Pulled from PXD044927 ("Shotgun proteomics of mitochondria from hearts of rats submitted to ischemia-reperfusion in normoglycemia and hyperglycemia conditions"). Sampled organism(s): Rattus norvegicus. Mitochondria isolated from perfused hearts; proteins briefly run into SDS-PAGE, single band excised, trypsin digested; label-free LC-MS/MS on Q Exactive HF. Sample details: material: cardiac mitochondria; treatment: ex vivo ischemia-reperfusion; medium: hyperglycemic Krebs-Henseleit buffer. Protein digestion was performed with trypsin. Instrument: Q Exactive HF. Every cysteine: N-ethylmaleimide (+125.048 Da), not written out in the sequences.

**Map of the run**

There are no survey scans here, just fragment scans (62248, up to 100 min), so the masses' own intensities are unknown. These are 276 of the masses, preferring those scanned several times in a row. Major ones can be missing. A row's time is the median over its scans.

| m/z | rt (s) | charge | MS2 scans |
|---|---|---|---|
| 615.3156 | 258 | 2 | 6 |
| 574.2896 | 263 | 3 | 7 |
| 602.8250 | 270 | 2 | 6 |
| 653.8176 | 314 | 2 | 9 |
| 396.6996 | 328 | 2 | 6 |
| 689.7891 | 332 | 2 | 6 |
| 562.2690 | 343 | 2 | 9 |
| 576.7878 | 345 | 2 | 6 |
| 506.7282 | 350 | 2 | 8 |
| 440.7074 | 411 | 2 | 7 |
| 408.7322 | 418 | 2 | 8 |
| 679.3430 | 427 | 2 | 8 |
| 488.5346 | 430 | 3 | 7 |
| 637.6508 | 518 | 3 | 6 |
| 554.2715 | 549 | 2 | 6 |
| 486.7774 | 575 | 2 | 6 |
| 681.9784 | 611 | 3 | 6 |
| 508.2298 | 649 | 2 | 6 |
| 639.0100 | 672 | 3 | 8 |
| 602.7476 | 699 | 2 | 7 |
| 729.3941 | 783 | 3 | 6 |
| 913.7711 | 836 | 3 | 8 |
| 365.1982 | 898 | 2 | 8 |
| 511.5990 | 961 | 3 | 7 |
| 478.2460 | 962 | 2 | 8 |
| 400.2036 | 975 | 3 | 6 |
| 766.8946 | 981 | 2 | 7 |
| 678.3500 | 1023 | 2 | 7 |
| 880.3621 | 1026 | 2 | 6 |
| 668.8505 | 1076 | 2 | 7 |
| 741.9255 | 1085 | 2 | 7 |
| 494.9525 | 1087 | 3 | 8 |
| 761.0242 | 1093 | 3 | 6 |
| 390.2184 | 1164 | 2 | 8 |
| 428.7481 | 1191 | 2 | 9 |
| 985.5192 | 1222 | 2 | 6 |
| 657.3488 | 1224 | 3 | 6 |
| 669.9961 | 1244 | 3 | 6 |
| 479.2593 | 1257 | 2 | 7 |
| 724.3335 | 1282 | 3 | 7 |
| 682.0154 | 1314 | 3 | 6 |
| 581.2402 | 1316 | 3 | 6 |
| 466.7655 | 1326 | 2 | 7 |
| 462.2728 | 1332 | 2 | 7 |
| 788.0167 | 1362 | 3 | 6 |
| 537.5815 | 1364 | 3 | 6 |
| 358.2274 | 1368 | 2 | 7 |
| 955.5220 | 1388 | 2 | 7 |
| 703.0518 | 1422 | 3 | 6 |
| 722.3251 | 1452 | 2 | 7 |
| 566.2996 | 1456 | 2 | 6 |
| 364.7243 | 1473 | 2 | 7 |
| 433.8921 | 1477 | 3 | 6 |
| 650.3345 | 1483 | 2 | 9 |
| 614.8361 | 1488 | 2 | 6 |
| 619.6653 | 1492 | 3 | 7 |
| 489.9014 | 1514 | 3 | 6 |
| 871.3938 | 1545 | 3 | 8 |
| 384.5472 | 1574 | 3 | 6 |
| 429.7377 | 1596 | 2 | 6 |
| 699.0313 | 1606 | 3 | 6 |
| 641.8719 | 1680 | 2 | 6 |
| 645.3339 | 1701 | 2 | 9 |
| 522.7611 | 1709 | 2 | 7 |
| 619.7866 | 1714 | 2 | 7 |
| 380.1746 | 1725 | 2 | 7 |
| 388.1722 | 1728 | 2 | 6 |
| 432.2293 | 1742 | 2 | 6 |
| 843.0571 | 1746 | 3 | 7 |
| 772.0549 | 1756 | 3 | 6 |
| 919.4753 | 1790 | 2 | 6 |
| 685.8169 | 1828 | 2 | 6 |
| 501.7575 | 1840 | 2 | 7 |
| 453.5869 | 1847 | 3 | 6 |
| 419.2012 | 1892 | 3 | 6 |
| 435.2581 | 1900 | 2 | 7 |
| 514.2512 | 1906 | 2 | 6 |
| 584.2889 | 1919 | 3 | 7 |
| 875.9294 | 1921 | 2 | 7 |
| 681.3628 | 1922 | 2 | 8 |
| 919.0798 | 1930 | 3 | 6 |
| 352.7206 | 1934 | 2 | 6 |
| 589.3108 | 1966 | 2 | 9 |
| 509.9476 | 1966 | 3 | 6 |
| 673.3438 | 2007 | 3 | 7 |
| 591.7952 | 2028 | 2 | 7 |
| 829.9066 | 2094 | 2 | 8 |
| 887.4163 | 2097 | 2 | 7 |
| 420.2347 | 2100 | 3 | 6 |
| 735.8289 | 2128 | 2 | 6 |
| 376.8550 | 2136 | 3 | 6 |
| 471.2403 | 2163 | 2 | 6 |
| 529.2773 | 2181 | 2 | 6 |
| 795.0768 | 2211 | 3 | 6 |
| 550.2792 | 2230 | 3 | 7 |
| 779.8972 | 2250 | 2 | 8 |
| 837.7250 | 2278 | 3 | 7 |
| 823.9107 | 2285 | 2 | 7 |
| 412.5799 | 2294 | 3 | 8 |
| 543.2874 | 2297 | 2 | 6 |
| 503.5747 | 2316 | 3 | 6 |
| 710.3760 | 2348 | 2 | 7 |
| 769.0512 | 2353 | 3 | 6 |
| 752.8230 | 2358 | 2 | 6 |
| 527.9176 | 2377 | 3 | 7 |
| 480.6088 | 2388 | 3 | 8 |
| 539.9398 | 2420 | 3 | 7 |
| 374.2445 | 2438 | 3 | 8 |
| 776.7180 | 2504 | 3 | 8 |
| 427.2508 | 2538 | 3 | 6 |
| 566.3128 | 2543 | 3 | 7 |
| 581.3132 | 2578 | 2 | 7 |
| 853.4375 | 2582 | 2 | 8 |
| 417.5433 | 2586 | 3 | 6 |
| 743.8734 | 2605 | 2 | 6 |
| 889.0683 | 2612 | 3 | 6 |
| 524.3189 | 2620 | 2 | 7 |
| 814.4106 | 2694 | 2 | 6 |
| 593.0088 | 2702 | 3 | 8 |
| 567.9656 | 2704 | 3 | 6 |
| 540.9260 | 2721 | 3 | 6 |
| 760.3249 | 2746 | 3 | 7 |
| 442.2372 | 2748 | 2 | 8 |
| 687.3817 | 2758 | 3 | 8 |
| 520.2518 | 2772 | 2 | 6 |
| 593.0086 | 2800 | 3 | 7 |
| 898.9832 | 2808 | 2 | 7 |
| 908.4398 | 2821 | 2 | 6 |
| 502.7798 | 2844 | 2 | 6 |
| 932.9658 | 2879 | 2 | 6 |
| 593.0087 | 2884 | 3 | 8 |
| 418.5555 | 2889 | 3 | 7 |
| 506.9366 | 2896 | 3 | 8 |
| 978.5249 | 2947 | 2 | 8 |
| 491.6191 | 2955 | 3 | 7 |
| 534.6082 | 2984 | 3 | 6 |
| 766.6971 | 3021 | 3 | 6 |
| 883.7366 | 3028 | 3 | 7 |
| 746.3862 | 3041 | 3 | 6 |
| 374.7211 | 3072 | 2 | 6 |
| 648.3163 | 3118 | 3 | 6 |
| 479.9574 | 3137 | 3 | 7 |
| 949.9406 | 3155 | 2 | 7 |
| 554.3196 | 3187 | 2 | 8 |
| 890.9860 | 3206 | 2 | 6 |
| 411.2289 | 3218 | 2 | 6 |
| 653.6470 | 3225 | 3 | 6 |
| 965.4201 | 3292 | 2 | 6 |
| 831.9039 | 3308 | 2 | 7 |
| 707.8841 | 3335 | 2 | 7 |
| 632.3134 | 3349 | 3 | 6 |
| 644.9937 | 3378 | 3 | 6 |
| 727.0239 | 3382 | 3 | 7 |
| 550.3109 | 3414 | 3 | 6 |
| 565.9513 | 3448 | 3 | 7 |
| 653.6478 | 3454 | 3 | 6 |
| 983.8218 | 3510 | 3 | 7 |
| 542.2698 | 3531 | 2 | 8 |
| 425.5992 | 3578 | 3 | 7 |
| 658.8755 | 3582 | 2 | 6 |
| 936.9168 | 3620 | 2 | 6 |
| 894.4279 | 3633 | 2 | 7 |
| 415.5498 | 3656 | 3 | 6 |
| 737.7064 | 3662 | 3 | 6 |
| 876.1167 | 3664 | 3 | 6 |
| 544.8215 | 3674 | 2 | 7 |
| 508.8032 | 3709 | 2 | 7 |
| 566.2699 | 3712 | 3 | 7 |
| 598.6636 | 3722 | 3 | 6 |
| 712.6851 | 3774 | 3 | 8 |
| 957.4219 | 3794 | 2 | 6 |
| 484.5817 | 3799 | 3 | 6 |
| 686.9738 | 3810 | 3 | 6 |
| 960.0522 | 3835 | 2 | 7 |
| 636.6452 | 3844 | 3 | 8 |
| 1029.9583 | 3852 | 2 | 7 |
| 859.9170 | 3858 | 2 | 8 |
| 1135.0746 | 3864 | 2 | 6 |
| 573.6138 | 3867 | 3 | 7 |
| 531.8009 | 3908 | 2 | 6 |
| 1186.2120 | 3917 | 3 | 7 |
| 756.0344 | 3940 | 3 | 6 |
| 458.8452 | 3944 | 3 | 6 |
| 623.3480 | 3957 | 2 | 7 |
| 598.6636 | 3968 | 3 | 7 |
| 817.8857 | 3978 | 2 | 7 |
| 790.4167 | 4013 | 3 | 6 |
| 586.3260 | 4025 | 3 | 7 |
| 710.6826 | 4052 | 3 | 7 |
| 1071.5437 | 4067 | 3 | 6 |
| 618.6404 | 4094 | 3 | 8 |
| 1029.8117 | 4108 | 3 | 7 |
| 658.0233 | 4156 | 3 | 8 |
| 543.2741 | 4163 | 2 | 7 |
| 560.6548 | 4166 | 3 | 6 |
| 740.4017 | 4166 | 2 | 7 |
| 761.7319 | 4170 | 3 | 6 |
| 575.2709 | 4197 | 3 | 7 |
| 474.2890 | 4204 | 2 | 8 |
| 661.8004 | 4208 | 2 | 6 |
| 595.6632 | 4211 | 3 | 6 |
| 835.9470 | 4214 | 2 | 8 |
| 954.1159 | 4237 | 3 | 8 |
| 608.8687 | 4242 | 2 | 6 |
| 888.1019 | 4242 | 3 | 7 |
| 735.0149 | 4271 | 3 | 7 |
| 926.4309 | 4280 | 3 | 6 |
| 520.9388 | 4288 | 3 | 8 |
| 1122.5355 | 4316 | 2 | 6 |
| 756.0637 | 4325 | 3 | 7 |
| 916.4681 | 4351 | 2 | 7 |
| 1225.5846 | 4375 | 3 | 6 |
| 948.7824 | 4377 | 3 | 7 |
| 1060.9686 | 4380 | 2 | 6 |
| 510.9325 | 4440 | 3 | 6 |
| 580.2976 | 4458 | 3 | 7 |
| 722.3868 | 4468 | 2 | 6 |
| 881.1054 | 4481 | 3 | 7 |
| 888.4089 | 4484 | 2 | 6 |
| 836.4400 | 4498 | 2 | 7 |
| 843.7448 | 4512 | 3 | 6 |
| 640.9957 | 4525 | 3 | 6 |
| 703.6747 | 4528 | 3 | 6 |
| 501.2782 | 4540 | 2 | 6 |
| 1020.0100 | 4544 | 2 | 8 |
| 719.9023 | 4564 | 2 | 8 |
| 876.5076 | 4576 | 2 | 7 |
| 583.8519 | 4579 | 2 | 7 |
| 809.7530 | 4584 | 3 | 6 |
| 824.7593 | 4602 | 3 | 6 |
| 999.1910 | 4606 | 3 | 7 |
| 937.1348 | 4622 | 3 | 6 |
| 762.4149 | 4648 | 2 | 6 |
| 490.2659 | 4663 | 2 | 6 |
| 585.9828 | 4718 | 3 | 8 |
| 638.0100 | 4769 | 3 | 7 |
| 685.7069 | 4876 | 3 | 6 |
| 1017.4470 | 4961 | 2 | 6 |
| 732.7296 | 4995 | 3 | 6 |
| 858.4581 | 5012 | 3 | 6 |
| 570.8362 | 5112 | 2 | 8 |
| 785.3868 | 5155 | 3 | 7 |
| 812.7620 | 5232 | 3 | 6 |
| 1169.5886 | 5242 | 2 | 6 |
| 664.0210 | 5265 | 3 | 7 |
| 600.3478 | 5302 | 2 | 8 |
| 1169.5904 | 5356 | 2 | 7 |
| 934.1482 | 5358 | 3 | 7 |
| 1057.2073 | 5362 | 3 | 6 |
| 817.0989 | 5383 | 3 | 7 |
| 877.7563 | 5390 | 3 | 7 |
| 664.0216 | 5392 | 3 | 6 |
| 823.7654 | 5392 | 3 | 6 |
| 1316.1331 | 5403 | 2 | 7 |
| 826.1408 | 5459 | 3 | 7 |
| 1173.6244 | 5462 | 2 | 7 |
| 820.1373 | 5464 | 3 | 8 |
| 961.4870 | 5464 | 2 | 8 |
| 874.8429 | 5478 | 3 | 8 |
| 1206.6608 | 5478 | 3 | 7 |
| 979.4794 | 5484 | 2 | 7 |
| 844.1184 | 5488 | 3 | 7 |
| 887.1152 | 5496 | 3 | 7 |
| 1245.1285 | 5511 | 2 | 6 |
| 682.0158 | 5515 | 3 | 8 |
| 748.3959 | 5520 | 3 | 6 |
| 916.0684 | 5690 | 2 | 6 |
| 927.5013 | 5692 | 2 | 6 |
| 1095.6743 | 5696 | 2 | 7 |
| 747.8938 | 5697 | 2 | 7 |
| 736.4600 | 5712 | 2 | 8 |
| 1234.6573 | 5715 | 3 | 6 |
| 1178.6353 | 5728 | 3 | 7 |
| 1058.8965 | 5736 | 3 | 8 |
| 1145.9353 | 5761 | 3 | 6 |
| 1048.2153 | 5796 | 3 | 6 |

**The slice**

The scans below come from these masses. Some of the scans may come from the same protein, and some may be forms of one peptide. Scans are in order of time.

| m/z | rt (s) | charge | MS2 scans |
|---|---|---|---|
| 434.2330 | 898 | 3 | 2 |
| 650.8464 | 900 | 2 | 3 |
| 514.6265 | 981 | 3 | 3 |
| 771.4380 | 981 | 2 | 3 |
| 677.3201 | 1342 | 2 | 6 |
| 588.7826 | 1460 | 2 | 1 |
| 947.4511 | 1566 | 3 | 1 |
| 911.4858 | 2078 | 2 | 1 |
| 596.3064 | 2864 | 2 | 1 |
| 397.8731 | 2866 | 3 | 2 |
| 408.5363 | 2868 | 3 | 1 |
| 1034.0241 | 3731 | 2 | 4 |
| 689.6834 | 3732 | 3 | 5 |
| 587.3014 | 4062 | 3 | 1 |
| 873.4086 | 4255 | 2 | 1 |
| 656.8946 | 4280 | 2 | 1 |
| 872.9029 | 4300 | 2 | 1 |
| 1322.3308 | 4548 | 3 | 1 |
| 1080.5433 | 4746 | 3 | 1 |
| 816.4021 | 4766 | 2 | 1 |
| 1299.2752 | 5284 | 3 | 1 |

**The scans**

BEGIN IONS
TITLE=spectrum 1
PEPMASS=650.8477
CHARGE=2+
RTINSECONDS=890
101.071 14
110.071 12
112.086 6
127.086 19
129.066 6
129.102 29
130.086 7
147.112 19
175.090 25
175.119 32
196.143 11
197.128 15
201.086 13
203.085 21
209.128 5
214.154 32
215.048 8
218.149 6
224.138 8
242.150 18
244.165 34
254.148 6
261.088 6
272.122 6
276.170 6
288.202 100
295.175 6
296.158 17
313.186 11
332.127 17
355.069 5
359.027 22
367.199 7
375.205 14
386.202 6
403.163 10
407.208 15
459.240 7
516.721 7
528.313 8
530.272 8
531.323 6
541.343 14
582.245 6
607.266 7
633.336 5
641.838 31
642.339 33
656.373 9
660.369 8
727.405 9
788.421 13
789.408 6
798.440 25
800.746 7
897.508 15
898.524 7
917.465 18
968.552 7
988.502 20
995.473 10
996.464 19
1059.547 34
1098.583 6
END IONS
Peak annotations: 101.071 = a1, 112.086 = Imm-R-NH3, 175.119 = y1, 201.086 = internal AE, 214.154 = a2, 224.138 = b2-H2O, 242.150 = b2, 272.122 = internal AAE, 288.202 = y2, 295.175 = b3-H2O, 296.158 = b3-NH3, 313.186 = b3, 367.199 = b4-NH3, 386.202 = y3-NH3, 459.240 = y7++, 530.272 = y9++, 531.323 = y4, 641.838 = precursor-H2O++, 642.339 = precursor-NH3++, 660.369 = y5, 788.421 = y6, 917.465 = y7, 988.502 = y8, 995.473 = b9-H2O, 996.464 = b9-NH3, 1059.547 = y9
Proposed sequence: QLAAEQEKDIR [very high]
Protein: Electron transfer flavoprotein-ubiquinone oxidoreductase, mitochondrial (Etfdh, Q6UPE1)

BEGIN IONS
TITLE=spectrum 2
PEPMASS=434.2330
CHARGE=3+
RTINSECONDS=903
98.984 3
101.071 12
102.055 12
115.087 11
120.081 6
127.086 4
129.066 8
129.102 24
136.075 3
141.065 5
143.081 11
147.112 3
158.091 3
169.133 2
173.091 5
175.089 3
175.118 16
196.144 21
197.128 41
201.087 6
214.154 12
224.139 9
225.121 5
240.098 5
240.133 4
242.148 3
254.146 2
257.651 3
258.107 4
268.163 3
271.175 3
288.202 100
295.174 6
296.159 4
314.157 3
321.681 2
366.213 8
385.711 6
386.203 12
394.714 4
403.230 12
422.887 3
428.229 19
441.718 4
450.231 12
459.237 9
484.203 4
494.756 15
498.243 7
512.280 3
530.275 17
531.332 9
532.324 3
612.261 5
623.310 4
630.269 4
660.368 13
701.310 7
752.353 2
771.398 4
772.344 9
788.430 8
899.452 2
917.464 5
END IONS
The same neutral mass as scan 1, in a different charge state and at about the same time. Shared peaks include scan 1's y1, y2, y4, y5, y6, y7, y7++ and y9++.
Peak annotations: 101.071 = a1, 102.055 = Imm-E, 115.087 = internal AA-CO, 143.081 = internal AA, 158.091 = y1-NH3, 173.091 = internal AE-CO, 175.118 = y1, 201.087 = internal AE, 214.154 = a2, 224.139 = b2-H2O, 225.121 = b2-NH3, 240.098 = internal EQ-H2O, 242.148 = b2, 257.651 = y4-NH3++, 258.107 = internal EQ, 271.175 = y2-NH3, 288.202 = y2, 295.174 = b3-H2O, 296.159 = b3-NH3, 321.681 = y5-H2O++, 366.213 = b4-H2O, 385.711 = y6-H2O++, 386.203 = y3-NH3, 394.714 = y6++, 403.230 = y3, 428.229 = precursor-H2O+++, 450.231 = y7-H2O++, 459.237 = y7++, 494.756 = y8++, 498.243 = b9-H2O++, 530.275 = y9++, 531.332 = y4, 623.310 = b6-H2O, 660.368 = y5, 752.353 = b7-H2O, 771.398 = y6-NH3, 788.430 = y6, 899.452 = y7-H2O, 917.464 = y7
Proposed sequence: QLAAEQEKDIR [very high]
Protein: Electron transfer flavoprotein-ubiquinone oxidoreductase, mitochondrial (Etfdh, Q6UPE1)

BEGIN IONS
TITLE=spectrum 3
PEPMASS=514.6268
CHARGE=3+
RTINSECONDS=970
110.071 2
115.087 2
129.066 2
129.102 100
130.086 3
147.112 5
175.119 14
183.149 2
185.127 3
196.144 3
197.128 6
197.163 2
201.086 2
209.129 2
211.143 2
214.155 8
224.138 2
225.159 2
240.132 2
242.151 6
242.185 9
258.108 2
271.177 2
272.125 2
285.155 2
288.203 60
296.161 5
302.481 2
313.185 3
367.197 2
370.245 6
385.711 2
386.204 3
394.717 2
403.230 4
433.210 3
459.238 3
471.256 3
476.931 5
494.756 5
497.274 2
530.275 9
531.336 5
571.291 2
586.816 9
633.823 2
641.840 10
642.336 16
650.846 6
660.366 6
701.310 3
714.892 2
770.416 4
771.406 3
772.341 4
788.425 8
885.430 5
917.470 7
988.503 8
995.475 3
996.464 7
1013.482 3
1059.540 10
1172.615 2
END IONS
Against scan 1, the neutral mass is about 241.18 Da heavier. Shared peaks include scan 1's y2, y5, y6, y7, y7++, y8, y9 and y9++.
Peak annotations: 175.119 = y1, 185.127 = internal LA, 201.086 = internal AE, 214.155 = internal QL-CO, 225.159 = b2-NH3, 242.151 = internal QL, 242.185 = b2, 258.108 = internal EQ, 271.177 = y2-NH3, 272.125 = internal AAE, 288.203 = y2, 313.185 = internal QLA, 370.245 = b3, 385.711 = y6-H2O++, 386.204 = y3-NH3, 394.717 = y6++, 403.230 = y3, 459.238 = y7++, 476.931 = y12+++, 494.756 = y8++, 497.274 = b9-H2O++, 530.275 = y9++, 586.816 = y10++, 641.840 = y11-H2O++, 642.336 = y11-NH3++, 650.846 = y11++, 660.366 = y5, 714.892 = y12++, 770.416 = y6-H2O, 788.425 = y6, 917.470 = y7, 988.503 = y8, 1059.540 = y9, 1172.615 = y10
Proposed sequence: LKQLAAEQEKDIR [very high]
Protein: Electron transfer flavoprotein-ubiquinone oxidoreductase, mitochondrial (Etfdh, Q6UPE1)

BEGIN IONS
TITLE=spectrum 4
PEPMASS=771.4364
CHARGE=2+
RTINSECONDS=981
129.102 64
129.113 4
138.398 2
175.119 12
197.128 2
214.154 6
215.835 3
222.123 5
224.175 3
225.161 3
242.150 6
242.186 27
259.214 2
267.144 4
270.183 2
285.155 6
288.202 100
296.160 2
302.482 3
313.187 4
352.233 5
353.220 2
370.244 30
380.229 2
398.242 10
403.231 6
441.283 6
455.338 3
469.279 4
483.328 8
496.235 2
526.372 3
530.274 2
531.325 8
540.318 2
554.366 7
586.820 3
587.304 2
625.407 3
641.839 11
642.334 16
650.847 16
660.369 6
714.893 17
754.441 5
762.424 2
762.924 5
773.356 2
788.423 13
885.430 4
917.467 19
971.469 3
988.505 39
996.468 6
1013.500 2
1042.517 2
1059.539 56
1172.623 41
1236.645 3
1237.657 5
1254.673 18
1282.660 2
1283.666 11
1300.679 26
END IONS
Same neutral mass as scan 3, in a different charge state and at about the same time. Recurring here: that scan's y7, y8, y9, y9++, y10, y10++, y11++ and y12++.
Peak annotations: 129.113 = Imm-R, 175.119 = y1, 214.154 = internal QL-CO, 224.175 = b2-H2O, 225.161 = b2-NH3, 242.150 = internal QL, 242.186 = b2, 288.202 = y2, 313.187 = internal QLA, 352.233 = b3-H2O, 353.220 = b3-NH3, 370.244 = b3, 403.231 = y3, 441.283 = internal KQLA, 483.328 = b4, 526.372 = a5, 530.274 = y9++, 531.325 = y4, 554.366 = b5, 586.820 = y10++, 625.407 = b6, 641.839 = y11-H2O++, 642.334 = y11-NH3++, 650.847 = y11++, 660.369 = y5, 714.893 = y12++, 754.441 = b7, 762.424 = precursor-H2O++, 762.924 = precursor-NH3++, 788.423 = y6, 917.467 = y7, 971.469 = y8-NH3, 988.505 = y8, 1042.517 = y9-NH3, 1059.539 = y9, 1172.623 = y10, 1236.645 = b11-H2O, 1254.673 = b11, 1282.660 = y11-H2O, 1283.666 = y11-NH3, 1300.679 = y11
Proposed sequence: LKQLAAEQEKDIR [very high]
Protein: Electron transfer flavoprotein-ubiquinone oxidoreductase, mitochondrial (Etfdh, Q6UPE1)

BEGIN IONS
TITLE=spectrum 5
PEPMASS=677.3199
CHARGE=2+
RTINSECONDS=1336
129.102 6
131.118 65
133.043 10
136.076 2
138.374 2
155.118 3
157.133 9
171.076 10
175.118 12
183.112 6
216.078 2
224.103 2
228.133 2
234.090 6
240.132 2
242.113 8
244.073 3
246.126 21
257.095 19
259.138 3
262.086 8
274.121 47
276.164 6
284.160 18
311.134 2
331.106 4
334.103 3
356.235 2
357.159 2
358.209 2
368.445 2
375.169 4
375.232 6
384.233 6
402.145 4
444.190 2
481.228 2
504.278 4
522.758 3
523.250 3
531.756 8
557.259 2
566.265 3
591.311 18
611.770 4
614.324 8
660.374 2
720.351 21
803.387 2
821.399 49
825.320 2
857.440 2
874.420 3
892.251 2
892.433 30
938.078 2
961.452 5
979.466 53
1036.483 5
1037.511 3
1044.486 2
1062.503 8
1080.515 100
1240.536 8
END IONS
Peak annotations: none made
Proposed sequence: not identified

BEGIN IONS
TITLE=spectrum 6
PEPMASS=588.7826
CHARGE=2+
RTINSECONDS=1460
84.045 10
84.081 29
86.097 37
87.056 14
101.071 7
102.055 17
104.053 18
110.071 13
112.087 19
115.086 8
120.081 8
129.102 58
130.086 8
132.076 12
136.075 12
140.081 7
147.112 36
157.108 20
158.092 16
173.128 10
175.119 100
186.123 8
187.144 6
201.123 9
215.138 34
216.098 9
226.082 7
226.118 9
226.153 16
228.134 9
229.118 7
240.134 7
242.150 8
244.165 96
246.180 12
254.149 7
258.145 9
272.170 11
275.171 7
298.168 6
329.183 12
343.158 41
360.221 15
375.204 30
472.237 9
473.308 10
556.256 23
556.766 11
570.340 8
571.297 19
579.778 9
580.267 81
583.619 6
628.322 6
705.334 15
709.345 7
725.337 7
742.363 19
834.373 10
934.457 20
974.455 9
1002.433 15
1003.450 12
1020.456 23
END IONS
Peak annotations: 84.045 = Imm-E-H2O, 87.056 = Imm-N, 102.055 = Imm-E, 104.053 = Imm-M, 112.087 = Imm-R-NH3, 157.108 = y1-H2O, 158.092 = y1-NH3, 175.119 = y1, 472.237 = b3, 579.778 = precursor-H2O++, 580.267 = precursor-NH3++, 628.322 = b5, 705.334 = y6, 725.337 = b6-NH3, 742.363 = b6, 834.373 = y7, 974.455 = a8, 1002.433 = b8, 1020.456 = y8
Proposed sequence: RWEGVNMER [very high]
Protein: Electron transfer flavoprotein-ubiquinone oxidoreductase, mitochondrial (Etfdh, Q6UPE1)

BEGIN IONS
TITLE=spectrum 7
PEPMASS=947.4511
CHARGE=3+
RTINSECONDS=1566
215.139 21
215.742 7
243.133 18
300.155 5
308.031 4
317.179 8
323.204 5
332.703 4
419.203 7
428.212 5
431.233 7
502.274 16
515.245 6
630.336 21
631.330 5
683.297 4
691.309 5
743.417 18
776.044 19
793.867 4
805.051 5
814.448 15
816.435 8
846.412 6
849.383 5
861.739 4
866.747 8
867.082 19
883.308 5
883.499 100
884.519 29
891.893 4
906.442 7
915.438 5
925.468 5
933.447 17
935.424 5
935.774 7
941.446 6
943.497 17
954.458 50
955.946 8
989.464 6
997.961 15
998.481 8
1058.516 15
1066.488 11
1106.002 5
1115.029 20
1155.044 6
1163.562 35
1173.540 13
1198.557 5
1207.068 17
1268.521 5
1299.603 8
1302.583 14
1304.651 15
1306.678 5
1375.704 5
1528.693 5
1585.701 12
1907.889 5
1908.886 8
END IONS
Peak annotations: 215.139 = a2, 243.133 = b2, 300.155 = b3, 323.204 = internal PPK, 419.203 = internal SPPH, 428.212 = b4, 431.233 = y3, 502.274 = y4, 515.245 = b5, 630.336 = y5, 743.417 = y6, 814.448 = y7, 846.412 = b8, 866.747 = y24+++, 867.082 = y24+++ M+1, 915.438 = b9-H2O, 925.468 = y8-H2O, 933.447 = b9, 941.446 = precursor-H2O+++, 943.497 = y8, 954.458 = y17++, 989.464 = y18-NH3++, 997.961 = y18++, 1058.516 = y9, 1066.488 = y19++, 1106.002 = b21++, 1115.029 = y20++, 1155.044 = y21-NH3++, 1163.562 = y21++, 1173.540 = y10, 1198.557 = y22-NH3++, 1207.068 = y22++, 1299.603 = y24++, 1302.583 = y11, 1528.693 = y13, 1585.701 = y14, 1907.889 = y17, 1908.886 = y17 M+1
Proposed sequence: LEGQSPPHSPPKGPEEDDEAIQAQQR [very high]
Protein: Evolutionarily conserved signaling intermediate in Toll pathway, mitochondrial (Ecsit, Q5XIC2)

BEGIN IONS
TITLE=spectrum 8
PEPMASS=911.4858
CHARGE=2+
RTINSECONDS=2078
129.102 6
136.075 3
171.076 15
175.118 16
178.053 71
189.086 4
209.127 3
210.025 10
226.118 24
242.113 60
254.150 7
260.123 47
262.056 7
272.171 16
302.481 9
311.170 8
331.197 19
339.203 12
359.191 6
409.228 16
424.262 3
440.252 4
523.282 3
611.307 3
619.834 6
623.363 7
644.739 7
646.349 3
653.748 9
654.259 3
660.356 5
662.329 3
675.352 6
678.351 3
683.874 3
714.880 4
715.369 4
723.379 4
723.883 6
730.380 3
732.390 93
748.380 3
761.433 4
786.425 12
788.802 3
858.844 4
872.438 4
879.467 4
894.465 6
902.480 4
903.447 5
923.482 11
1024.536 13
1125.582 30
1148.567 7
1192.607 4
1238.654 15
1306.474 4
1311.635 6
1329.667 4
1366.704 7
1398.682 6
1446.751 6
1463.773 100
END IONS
Peak annotations: 136.075 = Imm-Y, 171.076 = b2-H2O, 175.118 = y1, 189.086 = b2, 226.118 = internal PQ, 242.113 = b3-H2O, 260.123 = b3, 272.171 = y2, 331.197 = a4, 339.203 = internal PQI, 359.191 = b4, 409.228 = y3, 440.252 = internal PQIT, 619.834 = y10++, 623.363 = y5, 675.352 = y11-NH3++, 678.351 = internal PQITTH, 683.874 = y11++, 723.379 = y12-H2O++, 723.883 = y12-NH3++, 732.390 = y12++, 786.425 = y6, 902.480 = precursor-H2O++, 923.482 = y7, 1024.536 = y8, 1125.582 = y9, 1238.654 = y10, 1366.704 = y11, 1446.751 = y12-NH3, 1463.773 = y12
Proposed sequence: TSAVPQITTHYTIHPR [very high]
Protein: Electron transfer flavoprotein-ubiquinone oxidoreductase, mitochondrial (Etfdh, Q6UPE1)

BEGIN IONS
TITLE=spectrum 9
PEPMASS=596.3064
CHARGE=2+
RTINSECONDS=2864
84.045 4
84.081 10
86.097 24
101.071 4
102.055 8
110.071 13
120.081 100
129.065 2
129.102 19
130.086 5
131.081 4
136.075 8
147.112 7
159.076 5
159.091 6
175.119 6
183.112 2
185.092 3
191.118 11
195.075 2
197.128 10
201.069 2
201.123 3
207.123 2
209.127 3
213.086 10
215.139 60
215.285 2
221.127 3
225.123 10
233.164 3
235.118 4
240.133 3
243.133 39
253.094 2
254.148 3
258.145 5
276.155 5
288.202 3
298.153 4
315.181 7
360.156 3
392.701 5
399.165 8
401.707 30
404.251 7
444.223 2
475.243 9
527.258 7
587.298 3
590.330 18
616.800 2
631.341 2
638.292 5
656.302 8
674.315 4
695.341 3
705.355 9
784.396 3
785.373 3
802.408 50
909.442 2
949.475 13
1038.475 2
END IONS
Peak annotations: 84.045 = Imm-E-H2O, 84.081 = Imm-K-NH3, 86.097 = Imm-L/I, 102.055 = a1, 120.081 = Imm-F, 129.102 = y1-H2O, 130.086 = y1-NH3, 147.112 = y1, 159.091 = Imm-W, 185.092 = internal PD-CO, 213.086 = internal PD, 215.139 = a2, 225.123 = b2-H2O, 243.133 = b2, 258.145 = y2-H2O, 276.155 = y2, 315.181 = internal WK, 360.156 = internal FPD, 392.701 = y6-H2O++, 399.165 = internal PDW, 401.707 = y6++, 404.251 = y3, 444.223 = internal WKE, 475.243 = y7++, 527.258 = internal PDWK, 587.298 = precursor-H2O++, 590.330 = y4, 656.302 = internal PDWKE, 705.355 = y5, 784.396 = y6-H2O, 802.408 = y6, 949.475 = y7
Proposed sequence: ELFPDWKEK [very high]
Protein: Electron transfer flavoprotein-ubiquinone oxidoreductase, mitochondrial (Etfdh, Q6UPE1)

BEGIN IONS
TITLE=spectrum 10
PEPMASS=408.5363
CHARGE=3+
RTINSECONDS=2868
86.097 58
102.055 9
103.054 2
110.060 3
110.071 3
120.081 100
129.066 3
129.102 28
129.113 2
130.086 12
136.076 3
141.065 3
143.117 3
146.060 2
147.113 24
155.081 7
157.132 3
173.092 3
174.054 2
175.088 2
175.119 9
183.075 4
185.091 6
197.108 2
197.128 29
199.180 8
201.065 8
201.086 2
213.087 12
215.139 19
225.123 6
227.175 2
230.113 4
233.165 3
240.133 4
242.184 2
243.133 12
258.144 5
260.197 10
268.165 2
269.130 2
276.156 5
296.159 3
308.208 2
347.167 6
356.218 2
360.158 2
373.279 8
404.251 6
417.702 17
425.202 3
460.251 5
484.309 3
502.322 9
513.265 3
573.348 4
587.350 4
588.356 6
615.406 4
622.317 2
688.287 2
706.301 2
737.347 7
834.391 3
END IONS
Relative to scan 9, the neutral mass is about 31.99 Da heavier. Shared peaks include that scan's b2, y1, y2 and y3. Moved by the same mass, divided by the ion's charge: that scan's y4 to 622.317, y5 to 737.347, y6 to 834.391, y6++ to 417.702.
Peak annotations: 86.097 = Imm-L/I, 102.055 = a1, 120.081 = Imm-F, 129.102 = y1-H2O, 130.086 = y1-NH3, 147.113 = y1, 185.091 = internal PD-CO, 213.087 = internal PD, 215.139 = a2, 225.123 = b2-H2O, 243.133 = b2, 258.144 = y2-H2O, 276.156 = y2, 360.158 = internal FPD, 404.251 = y3, 417.702 = y6++, 622.317 = y4, 737.347 = y5, 834.391 = y6
Proposed sequence: ELFPDW[Dioxidation]KEK [high]
Protein: Electron transfer flavoprotein-ubiquinone oxidoreductase, mitochondrial (Etfdh, Q6UPE1)

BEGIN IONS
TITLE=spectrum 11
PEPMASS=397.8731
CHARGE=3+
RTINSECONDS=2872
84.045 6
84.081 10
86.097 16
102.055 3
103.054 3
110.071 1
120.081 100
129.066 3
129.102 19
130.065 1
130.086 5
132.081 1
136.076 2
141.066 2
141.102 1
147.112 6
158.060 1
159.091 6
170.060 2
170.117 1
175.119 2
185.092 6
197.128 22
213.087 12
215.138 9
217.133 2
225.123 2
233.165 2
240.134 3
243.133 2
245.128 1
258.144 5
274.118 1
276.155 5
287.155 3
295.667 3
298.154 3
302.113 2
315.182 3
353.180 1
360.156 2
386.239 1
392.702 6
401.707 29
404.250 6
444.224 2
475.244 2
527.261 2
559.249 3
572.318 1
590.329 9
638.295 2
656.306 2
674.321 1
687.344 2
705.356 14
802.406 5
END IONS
The same neutral mass as scan 9, at another charge and at about the same time. Shared peaks include scan 9's y1, y2, y3, y4, y5, y6, y6++ and y7++.
Peak annotations: 84.045 = Imm-E-H2O, 84.081 = Imm-K-NH3, 86.097 = Imm-L/I, 102.055 = a1, 120.081 = Imm-F, 129.102 = y1-H2O, 130.086 = y1-NH3, 147.112 = y1, 159.091 = Imm-W, 185.092 = internal PD-CO, 213.087 = internal PD, 215.138 = a2, 217.133 = internal FP-CO, 225.123 = b2-H2O, 243.133 = b2, 245.128 = internal FP, 258.144 = y2-H2O, 274.118 = internal DW-CO, 276.155 = y2, 287.155 = y4-NH3++, 295.667 = y4++, 302.113 = internal DW, 315.182 = internal WK, 353.180 = y5++, 360.156 = internal FPD, 386.239 = y3-H2O, 392.702 = y6-H2O++, 401.707 = y6++, 404.250 = y3, 444.224 = internal WKE, 475.244 = y7++, 527.261 = internal PDWK, 559.249 = internal DWKE, 572.318 = y4-H2O, 590.329 = y4, 656.306 = internal PDWKE, 687.344 = y5-H2O, 705.356 = y5, 802.406 = y6
Proposed sequence: ELFPDWKEK [very high]
Protein: Electron transfer flavoprotein-ubiquinone oxidoreductase, mitochondrial (Etfdh, Q6UPE1)

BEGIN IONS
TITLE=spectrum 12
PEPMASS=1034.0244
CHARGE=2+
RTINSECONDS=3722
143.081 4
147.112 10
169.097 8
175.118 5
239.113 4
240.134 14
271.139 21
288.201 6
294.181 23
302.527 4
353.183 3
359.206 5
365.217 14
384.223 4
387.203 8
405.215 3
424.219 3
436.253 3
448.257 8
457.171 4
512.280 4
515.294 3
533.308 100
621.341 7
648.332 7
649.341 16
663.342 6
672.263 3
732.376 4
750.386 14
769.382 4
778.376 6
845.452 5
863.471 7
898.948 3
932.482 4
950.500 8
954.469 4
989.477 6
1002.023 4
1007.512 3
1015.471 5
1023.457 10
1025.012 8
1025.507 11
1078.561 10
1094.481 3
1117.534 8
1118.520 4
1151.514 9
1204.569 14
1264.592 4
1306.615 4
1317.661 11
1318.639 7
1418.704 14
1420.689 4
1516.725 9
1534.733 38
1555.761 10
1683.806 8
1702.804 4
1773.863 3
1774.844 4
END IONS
Peak annotations: 143.081 = b2, 147.112 = y1, 169.097 = internal PA, 239.113 = internal HT, 240.134 = internal PAA, 271.139 = b3, 294.181 = y2, 365.217 = y3, 384.223 = b4, 387.203 = internal PAAF, 424.219 = b5-NH3, 436.253 = y4, 457.171 = internal CLD, 512.280 = b6, 533.308 = y5, 621.341 = a7, 648.332 = y6, 649.341 = b7, 732.376 = b8-H2O, 750.386 = b8, 769.382 = y14-H2O++, 778.376 = y14++, 845.452 = b9-H2O, 863.471 = b9, 898.948 = y17++, 932.482 = b10-H2O, 950.500 = b10, 954.469 = y18-NH3++, 989.477 = y8, 1007.512 = b11, 1025.012 = precursor-H2O++, 1025.507 = precursor-NH3++, 1078.561 = b12, 1117.534 = y10, 1204.569 = y11, 1306.615 = b13, 1317.661 = y12, 1418.704 = y13, 1516.725 = b15-H2O, 1534.733 = b15, 1555.761 = y14, 1683.806 = y16, 1702.804 = b17, 1773.863 = b18
Proposed sequence: AAQIGAHTLSGACLDPAAFK [very high]
Protein: Electron transfer flavoprotein-ubiquinone oxidoreductase, mitochondrial (Etfdh, Q6UPE1)

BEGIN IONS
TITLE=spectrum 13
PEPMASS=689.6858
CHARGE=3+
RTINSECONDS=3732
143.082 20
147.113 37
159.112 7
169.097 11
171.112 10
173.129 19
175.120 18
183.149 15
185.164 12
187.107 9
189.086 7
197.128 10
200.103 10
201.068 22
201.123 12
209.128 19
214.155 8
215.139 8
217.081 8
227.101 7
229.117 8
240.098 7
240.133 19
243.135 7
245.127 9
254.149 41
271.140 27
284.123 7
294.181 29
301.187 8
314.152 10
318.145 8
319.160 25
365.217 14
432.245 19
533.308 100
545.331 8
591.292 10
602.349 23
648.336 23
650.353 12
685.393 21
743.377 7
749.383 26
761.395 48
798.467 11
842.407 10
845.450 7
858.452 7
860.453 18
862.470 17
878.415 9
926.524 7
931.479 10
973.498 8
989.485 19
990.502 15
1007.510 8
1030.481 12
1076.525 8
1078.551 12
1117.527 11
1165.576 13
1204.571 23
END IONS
The same neutral mass as scan 12, at another charge and at about the same time. The peaks in common include scan 12's y1, y2, y3, y5, y6, y8, y10 and y11.
Peak annotations: 143.082 = b2, 147.113 = y1, 240.133 = internal PAA, 271.140 = b3, 284.123 = internal DPA, 294.181 = y2, 365.217 = y3, 432.245 = b9++, 533.308 = y5, 648.336 = y6, 842.407 = y16++, 845.450 = b9-H2O, 878.415 = b18-H2O++, 989.485 = y8, 990.502 = b11-NH3, 1007.510 = b11, 1078.551 = b12, 1117.527 = y10, 1204.571 = y11
Proposed sequence: AAQIGAHTLSGACLDPAAFK [very high]
Protein: Electron transfer flavoprotein-ubiquinone oxidoreductase, mitochondrial (Etfdh, Q6UPE1)

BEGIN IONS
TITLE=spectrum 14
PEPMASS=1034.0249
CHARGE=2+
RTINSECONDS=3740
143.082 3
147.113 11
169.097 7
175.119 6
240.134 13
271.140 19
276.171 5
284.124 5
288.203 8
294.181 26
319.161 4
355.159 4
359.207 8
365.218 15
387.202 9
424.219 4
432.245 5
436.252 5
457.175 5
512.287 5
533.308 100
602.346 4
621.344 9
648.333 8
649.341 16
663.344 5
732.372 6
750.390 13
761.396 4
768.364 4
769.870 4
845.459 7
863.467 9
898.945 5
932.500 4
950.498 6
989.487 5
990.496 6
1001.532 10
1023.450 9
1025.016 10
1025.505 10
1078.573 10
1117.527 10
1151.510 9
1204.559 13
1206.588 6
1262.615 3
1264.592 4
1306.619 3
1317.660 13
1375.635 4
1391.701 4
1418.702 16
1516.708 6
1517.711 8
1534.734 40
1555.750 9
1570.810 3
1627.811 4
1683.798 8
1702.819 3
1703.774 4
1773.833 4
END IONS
The same neutral mass as scan 13, in a different charge state and at about the same time. Shared peaks include scan 13's y1, y2, y3, y5, y6, y8, y10 and y11.
Peak annotations: 143.082 = b2, 147.113 = y1, 169.097 = internal PA, 240.134 = internal PAA, 271.140 = b3, 276.171 = y2-H2O, 284.124 = internal DPA, 294.181 = y2, 355.159 = internal DPAA, 365.218 = y3, 387.202 = internal PAAF, 424.219 = b5-NH3, 436.252 = y4, 457.175 = internal CLD, 512.287 = b6, 533.308 = y5, 621.344 = a7, 648.333 = y6, 649.341 = b7, 732.372 = b8-H2O, 750.390 = b8, 769.870 = y14-NH3++, 845.459 = b9-H2O, 863.467 = b9, 898.945 = y17++, 932.500 = b10-H2O, 950.498 = b10, 989.487 = y8, 990.496 = b11-NH3, 1025.016 = precursor-H2O++, 1025.505 = precursor-NH3++, 1078.573 = b12, 1117.527 = y10, 1204.559 = y11, 1306.619 = b13, 1317.660 = y12, 1418.702 = y13, 1516.708 = b15-H2O, 1517.711 = b15-NH3, 1534.734 = b15, 1555.750 = y14, 1683.798 = y16, 1702.819 = b17, 1773.833 = b18
Proposed sequence: AAQIGAHTLSGACLDPAAFK [very high]
Protein: Electron transfer flavoprotein-ubiquinone oxidoreductase, mitochondrial (Etfdh, Q6UPE1)

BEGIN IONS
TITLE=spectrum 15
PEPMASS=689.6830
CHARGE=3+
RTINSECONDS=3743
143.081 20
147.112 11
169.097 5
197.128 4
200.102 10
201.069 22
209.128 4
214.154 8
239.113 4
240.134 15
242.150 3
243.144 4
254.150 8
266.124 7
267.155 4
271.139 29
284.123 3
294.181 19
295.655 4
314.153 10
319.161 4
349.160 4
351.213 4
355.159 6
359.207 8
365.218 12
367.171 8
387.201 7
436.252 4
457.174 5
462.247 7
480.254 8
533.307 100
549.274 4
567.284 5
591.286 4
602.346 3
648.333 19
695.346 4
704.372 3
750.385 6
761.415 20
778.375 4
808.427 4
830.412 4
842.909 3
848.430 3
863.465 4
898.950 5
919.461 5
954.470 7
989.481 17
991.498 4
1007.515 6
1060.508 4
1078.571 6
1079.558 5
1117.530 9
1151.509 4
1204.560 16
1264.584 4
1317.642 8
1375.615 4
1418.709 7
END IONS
Same neutral mass as scan 12, at another charge and at about the same time. The peaks in common include that scan's y6, y8, y10, y11, y12, y13, y14++ and y17++.
Peak annotations: 143.081 = b2, 147.112 = y1, 169.097 = internal PA, 200.102 = internal AQ, 214.154 = internal QI-CO, 239.113 = internal HT, 240.134 = internal PAA, 242.150 = internal QI, 243.144 = a3, 266.124 = internal GAH, 267.155 = y5++, 271.139 = b3, 284.123 = internal DPA, 294.181 = y2, 355.159 = internal DPAA, 365.218 = y3, 367.171 = internal GAHT, 387.201 = internal PAAF, 436.252 = y4, 457.174 = internal CLD, 533.307 = y5, 648.333 = y6, 750.385 = b8, 761.415 = y7, 778.375 = y14++, 842.909 = b17-H2O++, 863.465 = b9, 898.950 = y17++, 954.470 = y18-NH3++, 989.481 = y8, 1007.515 = b11, 1060.508 = y9, 1078.571 = b12, 1117.530 = y10, 1204.560 = y11, 1317.642 = y12, 1418.709 = y13
Proposed sequence: AAQIGAHTLSGACLDPAAFK [very high]
Protein: Electron transfer flavoprotein-ubiquinone oxidoreductase, mitochondrial (Etfdh, Q6UPE1)

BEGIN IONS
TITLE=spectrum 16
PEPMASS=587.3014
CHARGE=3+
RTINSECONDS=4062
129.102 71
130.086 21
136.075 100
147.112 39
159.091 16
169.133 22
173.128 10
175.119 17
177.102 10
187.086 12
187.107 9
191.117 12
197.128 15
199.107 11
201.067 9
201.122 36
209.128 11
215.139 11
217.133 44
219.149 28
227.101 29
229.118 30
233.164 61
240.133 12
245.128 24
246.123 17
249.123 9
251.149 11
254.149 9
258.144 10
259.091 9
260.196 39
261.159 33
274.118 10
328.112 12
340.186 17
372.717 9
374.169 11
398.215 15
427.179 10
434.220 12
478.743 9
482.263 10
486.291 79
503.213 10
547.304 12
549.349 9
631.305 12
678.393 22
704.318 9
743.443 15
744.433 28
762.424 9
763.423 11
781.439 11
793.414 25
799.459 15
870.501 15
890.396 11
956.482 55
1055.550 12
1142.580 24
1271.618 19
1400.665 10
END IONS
Peak annotations: 129.102 = y1-H2O, 130.086 = y1-NH3, 136.075 = Imm-Y, 147.112 = y1, 233.164 = a2, 261.159 = b2, 478.743 = y7++, 549.349 = y4, 678.393 = y5, 793.414 = y6, 956.482 = y7, 1055.550 = y8, 1142.580 = y9, 1271.618 = y10, 1400.665 = y11
Proposed sequence: IFVEESVYDEFVRK [very high]
Protein: Aldehyde dehydrogenase 1A1 (Aldh1a1, P51647)

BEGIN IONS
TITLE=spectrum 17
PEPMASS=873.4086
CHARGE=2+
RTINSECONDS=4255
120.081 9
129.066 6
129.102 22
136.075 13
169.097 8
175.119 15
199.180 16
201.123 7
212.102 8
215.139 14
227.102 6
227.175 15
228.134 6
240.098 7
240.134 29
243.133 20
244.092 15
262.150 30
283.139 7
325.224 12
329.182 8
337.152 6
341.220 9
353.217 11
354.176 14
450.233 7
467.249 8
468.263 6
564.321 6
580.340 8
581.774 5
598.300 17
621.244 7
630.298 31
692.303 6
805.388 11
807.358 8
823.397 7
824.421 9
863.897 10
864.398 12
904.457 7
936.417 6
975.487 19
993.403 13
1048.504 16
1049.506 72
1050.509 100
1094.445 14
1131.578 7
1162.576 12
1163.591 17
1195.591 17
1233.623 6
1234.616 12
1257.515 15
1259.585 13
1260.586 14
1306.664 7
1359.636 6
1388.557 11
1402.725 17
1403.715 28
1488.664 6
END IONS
Peak annotations: 175.119 = y1, 240.098 = b2-NH3, 692.303 = y5, 805.388 = y6, 863.897 = precursor-H2O++, 864.398 = precursor-NH3++, 904.457 = y7, 975.487 = y8, 1131.578 = y10, 1359.636 = y11, 1488.664 = y12
Proposed sequence: QQECGVAVLEQMER isolated at M+1 [high]
Protein: Evolutionarily conserved signaling intermediate in Toll pathway, mitochondrial (Ecsit, Q5XIC2)

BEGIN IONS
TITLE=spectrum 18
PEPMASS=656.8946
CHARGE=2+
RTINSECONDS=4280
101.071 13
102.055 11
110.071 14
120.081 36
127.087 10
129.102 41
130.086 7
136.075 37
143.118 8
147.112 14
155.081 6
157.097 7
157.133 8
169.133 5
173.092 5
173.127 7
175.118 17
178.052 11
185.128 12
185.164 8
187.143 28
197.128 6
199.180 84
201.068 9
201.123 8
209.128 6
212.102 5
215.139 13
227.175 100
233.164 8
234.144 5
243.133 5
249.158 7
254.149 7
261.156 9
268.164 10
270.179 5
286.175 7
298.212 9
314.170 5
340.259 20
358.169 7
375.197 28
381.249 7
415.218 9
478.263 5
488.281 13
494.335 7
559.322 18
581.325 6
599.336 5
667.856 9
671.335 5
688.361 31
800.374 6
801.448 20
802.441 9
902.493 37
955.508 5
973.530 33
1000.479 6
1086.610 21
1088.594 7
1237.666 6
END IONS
Peak annotations: 102.055 = Imm-E, 129.102 = y1-H2O, 130.086 = y1-NH3, 147.112 = y1, 155.081 = internal AT-H2O, 157.133 = internal LA-CO, 173.092 = internal AT, 185.128 = internal LA, 187.143 = internal TI-CO, 197.128 = internal TI-H2O, 199.180 = a2, 215.139 = internal TI, 227.175 = b2, 243.133 = internal IE, 261.156 = y3, 268.164 = internal LAT-H2O, 286.175 = internal LAT, 298.212 = internal LLA, 314.170 = internal IEA, 340.259 = b3, 358.169 = y4-NH3, 375.197 = y4, 415.218 = internal ATIE, 478.263 = y10-H2O++, 488.281 = y5, 494.335 = b5-H2O, 559.322 = y6, 671.335 = y7-NH3, 688.361 = y7, 801.448 = y8, 902.493 = y9, 973.530 = y10, 1086.610 = y11
Proposed sequence: LLLATIEAINGGK [very high]
Protein: Aldehyde dehydrogenase 1A1 (Aldh1a1, P51647)

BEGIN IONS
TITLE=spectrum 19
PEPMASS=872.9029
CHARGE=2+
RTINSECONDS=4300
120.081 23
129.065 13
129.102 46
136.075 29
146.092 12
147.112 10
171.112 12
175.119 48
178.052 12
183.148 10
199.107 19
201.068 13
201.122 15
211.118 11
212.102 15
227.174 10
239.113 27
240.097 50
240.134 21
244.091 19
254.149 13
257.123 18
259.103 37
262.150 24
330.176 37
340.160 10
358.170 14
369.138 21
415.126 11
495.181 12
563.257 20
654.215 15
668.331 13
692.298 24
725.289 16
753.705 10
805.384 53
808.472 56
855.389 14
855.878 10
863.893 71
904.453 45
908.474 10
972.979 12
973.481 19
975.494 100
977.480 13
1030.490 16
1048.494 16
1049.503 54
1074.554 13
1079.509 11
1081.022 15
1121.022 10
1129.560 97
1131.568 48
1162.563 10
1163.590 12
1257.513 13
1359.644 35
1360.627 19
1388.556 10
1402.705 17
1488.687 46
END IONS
Peak annotations: 171.112 = internal VA, 175.119 = y1, 239.113 = b2-H2O, 240.097 = b2-NH3, 257.123 = b2, 358.170 = a3, 369.138 = b3-NH3, 415.126 = internal ECG, 563.257 = y4, 654.215 = b5-NH3, 692.298 = y5, 805.384 = y6, 863.893 = precursor-H2O++, 904.453 = y7, 975.494 = y8, 1074.554 = y9, 1131.568 = y10, 1359.644 = y11, 1488.687 = y12
Proposed sequence: QQECGVAVLEQMER [very high]
Protein: Evolutionarily conserved signaling intermediate in Toll pathway, mitochondrial (Ecsit, Q5XIC2)

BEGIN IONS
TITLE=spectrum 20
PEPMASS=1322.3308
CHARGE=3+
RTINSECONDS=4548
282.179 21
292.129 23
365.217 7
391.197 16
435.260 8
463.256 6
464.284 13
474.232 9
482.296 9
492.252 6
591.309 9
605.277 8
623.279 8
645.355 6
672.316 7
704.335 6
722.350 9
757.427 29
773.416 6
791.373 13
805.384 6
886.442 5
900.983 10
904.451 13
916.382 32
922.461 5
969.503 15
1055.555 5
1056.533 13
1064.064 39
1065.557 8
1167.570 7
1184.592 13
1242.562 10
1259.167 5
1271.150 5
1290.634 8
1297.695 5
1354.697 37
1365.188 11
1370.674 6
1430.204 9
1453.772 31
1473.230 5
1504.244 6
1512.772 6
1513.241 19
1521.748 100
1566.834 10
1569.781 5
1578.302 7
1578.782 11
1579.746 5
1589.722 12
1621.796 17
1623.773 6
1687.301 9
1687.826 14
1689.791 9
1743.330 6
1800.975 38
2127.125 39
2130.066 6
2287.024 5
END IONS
Peak annotations: 282.179 = b3-H2O, 292.129 = internal YQ, 391.197 = internal VYQ, 435.260 = a4, 463.256 = b4, 591.309 = b5, 704.335 = b6-H2O, 722.350 = b6, 757.427 = y7, 791.373 = b7-H2O, 900.983 = y17++, 904.451 = b8-H2O, 922.461 = b8, 969.503 = y9, 1055.555 = y20-NH3++, 1056.533 = y10, 1064.064 = y20++, 1167.570 = y11-NH3, 1184.592 = y11, 1271.150 = y24++, 1297.695 = y12, 1354.697 = y13, 1365.188 = y26++, 1453.772 = y14, 1473.230 = y28++, 1512.772 = y29-H2O++, 1513.241 = y29-NH3++, 1521.748 = y29++, 1566.834 = y15, 1569.781 = y30-NH3++, 1578.302 = y30++, 1621.796 = y31++, 1687.301 = y32++, 1800.975 = y17, 2127.125 = y20
Proposed sequence: VTVYQMSLPSESTGIEDPTQPHIVGIQSPDQQAALAR isolated at M+1 [very high]
Protein: Evolutionarily conserved signaling intermediate in Toll pathway, mitochondrial (Ecsit, Q5XIC2)

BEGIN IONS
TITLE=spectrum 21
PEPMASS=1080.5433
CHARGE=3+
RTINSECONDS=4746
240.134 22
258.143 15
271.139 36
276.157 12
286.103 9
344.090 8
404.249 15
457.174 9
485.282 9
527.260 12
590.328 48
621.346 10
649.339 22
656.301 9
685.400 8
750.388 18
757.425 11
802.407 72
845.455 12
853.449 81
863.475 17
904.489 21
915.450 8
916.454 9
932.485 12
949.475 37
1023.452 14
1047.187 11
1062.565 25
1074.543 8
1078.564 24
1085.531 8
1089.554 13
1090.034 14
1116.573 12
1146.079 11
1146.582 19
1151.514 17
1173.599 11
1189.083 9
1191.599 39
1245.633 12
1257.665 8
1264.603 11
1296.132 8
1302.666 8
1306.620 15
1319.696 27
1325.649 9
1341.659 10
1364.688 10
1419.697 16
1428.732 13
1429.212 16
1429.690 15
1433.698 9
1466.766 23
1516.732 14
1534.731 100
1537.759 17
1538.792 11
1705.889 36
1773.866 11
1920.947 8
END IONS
Against scan 13, this peptide measures about 1172.57 Da heavier. Shared peaks include that scan's b3 and b12. Moved by the same mass: that scan's y1 to 1319.696 (y10 here), y2 to 1466.766 (y11 here), y5 to 1705.889 (y14 here).
Peak annotations: 240.134 = internal PAA, 258.143 = y2-H2O, 271.139 = b3, 276.157 = y2, 404.249 = y3, 457.174 = internal CLD, 527.260 = internal PDWK, 590.328 = y4, 621.346 = a7, 649.339 = b7, 656.301 = internal PDWKE, 750.388 = b8, 802.407 = y6, 845.455 = b9-H2O, 853.449 = y14++, 863.475 = b9, 932.485 = b10-H2O, 949.475 = y7, 1062.565 = y8, 1074.543 = precursor-H2O+++, 1078.564 = b12, 1146.079 = b22++, 1146.582 = b22++ M+1, 1173.599 = y9-H2O, 1189.083 = y20++, 1191.599 = y9, 1245.633 = y21++, 1296.132 = y22++, 1302.666 = y10-NH3, 1306.620 = b13, 1319.696 = y10, 1325.649 = b25++, 1364.688 = y23++, 1419.697 = b14, 1466.766 = y11, 1516.732 = b15-H2O, 1534.731 = b15, 1705.889 = y14, 1773.866 = b18, 1920.947 = b19
Proposed sequence: AAQIGAHTLSGACLDPAAFKELFPDWKEK [very high]
Protein: Electron transfer flavoprotein-ubiquinone oxidoreductase, mitochondrial (Etfdh, Q6UPE1)

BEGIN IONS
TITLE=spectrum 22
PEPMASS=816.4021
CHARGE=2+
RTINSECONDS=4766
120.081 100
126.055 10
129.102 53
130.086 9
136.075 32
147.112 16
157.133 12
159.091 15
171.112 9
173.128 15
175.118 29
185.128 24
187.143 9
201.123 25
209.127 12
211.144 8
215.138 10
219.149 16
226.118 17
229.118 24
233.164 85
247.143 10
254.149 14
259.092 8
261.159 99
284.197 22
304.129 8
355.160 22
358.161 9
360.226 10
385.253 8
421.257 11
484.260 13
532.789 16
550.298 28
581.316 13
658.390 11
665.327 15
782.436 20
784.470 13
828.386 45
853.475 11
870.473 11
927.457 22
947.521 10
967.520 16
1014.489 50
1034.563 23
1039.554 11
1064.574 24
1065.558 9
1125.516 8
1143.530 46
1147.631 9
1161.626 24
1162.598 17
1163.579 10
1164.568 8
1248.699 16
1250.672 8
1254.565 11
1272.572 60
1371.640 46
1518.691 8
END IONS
Compared with scan 16, the neutral mass is about 128.09 Da lighter. Recurring here: scan 16's b2. Moved by the same mass: scan 16's y4 to 421.257 (y3 here), y5 to 550.298 (y4 here), y6 to 665.327 (y5 here), y7 to 828.386 (y6 here), y8 to 927.457 (y7 here).
Peak annotations: 120.081 = Imm-F, 136.075 = Imm-Y, 175.118 = y1, 201.123 = internal VE-CO, 219.149 = internal FV-CO, 229.118 = internal VE, 233.164 = a2, 247.143 = internal FV, 259.092 = internal EE, 261.159 = b2, 358.161 = internal VEE, 360.226 = b3, 421.257 = y3, 550.298 = y4, 665.327 = y5, 828.386 = y6, 927.457 = y7, 1014.489 = y8, 1125.516 = y9-H2O, 1143.530 = y9, 1254.565 = y10-H2O, 1272.572 = y10, 1371.640 = y11
Proposed sequence: IFVEESVYDEFVR [very high]
Protein: Aldehyde dehydrogenase 1A1 (Aldh1a1, P51647)

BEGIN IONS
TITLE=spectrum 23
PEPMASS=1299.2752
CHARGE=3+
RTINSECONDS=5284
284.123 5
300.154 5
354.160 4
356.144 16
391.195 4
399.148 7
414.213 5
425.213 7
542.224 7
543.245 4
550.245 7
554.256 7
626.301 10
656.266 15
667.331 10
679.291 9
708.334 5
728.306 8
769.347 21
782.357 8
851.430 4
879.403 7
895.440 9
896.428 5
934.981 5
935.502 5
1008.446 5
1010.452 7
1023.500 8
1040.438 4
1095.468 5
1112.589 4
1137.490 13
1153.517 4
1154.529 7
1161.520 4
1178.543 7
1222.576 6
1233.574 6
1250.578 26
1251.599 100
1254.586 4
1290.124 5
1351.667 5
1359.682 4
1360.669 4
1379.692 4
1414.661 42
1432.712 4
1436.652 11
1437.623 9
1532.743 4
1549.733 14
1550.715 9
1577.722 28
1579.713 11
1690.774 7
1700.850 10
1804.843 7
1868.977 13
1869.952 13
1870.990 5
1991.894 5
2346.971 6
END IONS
Peak annotations: 300.154 = b3, 356.144 = internal PEE, 391.195 = internal NLY, 414.213 = internal WNL, 425.213 = y3, 542.224 = internal PEEW, 550.245 = internal PPPEE, 554.256 = y4, 626.301 = y10++, 656.266 = internal PEEWN, 667.331 = y5, 679.291 = internal PPPEEE, 769.347 = internal PEEWNL, 782.357 = y6, 895.440 = y7, 1023.500 = y8, 1154.529 = y9, 1178.543 = b11, 1233.574 = y10-H2O, 1251.599 = y10, 1414.661 = y11, 1436.652 = b13, 1549.733 = b14, 1577.722 = y12, 1579.713 = y25-NH3++, 1690.774 = y13, 1804.843 = y14
Proposed sequence: ADLPPPEEETVEEIPEEWNLYYPMQLDLEYSR isolated at M+1 [high]
Protein: Evolutionarily conserved signaling intermediate in Toll pathway, mitochondrial (Ecsit, Q5XIC2)

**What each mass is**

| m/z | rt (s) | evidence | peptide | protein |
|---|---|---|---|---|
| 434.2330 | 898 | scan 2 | QLAAEQEKDIR | Etfdh |
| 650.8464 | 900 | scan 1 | QLAAEQEKDIR | Etfdh |
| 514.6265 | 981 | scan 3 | LKQLAAEQEKDIR | Etfdh |
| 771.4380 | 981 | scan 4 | LKQLAAEQEKDIR | Etfdh |
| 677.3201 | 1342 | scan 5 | no label | - |
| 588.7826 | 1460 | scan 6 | RWEGVNMER | Etfdh |
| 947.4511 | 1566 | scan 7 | LEGQSPPHSPPKGPEEDDEAIQAQQR | Ecsit |
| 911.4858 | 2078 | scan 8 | TSAVPQITTHYTIHPR | Etfdh |
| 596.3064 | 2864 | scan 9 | ELFPDWKEK | Etfdh |
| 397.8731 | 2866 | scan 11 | ELFPDWKEK | Etfdh |
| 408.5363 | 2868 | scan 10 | ELFPDW[Dioxidation]KEK | Etfdh |
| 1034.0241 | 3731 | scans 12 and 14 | AAQIGAHTLSGACLDPAAFK | Etfdh |
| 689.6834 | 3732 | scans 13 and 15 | AAQIGAHTLSGACLDPAAFK | Etfdh |
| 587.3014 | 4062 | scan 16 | IFVEESVYDEFVRK | Aldh1a1 |
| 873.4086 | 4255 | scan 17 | QQECGVAVLEQMER isolated at M+1 | Ecsit |
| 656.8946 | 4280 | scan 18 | LLLATIEAINGGK | Aldh1a1 |
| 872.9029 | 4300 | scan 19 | QQECGVAVLEQMER | Ecsit |
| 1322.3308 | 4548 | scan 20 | VTVYQMSLPSESTGIEDPTQPHIVGIQSPDQQAALAR isolated at M+1 | Ecsit |
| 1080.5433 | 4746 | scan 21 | AAQIGAHTLSGACLDPAAFKELFPDWKEK | Etfdh |
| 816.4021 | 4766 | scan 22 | IFVEESVYDEFVR | Aldh1a1 |
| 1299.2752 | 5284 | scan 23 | ADLPPPEEETVEEIPEEWNLYYPMQLDLEYSR isolated at M+1 | Ecsit |

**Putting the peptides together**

- Scans 1, 2, 3, 4, 6, 8, 9, 10, 11, 12, 13, 14, 15 and 21: 7 peptides of Electron transfer flavoprotein-ubiquinone oxidoreductase, mitochondrial (Etfdh, Q6UPE1). These scans cover residues 35-50, 55-63, 86-98 and 105-133 of its 616 residues.
- Scans 7, 17, 19, 20 and 23: 4 peptides of Evolutionarily conserved signaling intermediate in Toll pathway, mitochondrial (Ecsit, Q5XIC2). These scans cover residues 156-169, 241-277, 306-337 and 405-430 of its 434 residues.
- Scans 16, 18 and 22: 3 peptides of Aldehyde dehydrogenase 1A1 (Aldh1a1, P51647). These scans cover residues 101-113 and 309-322 of its 501 residues.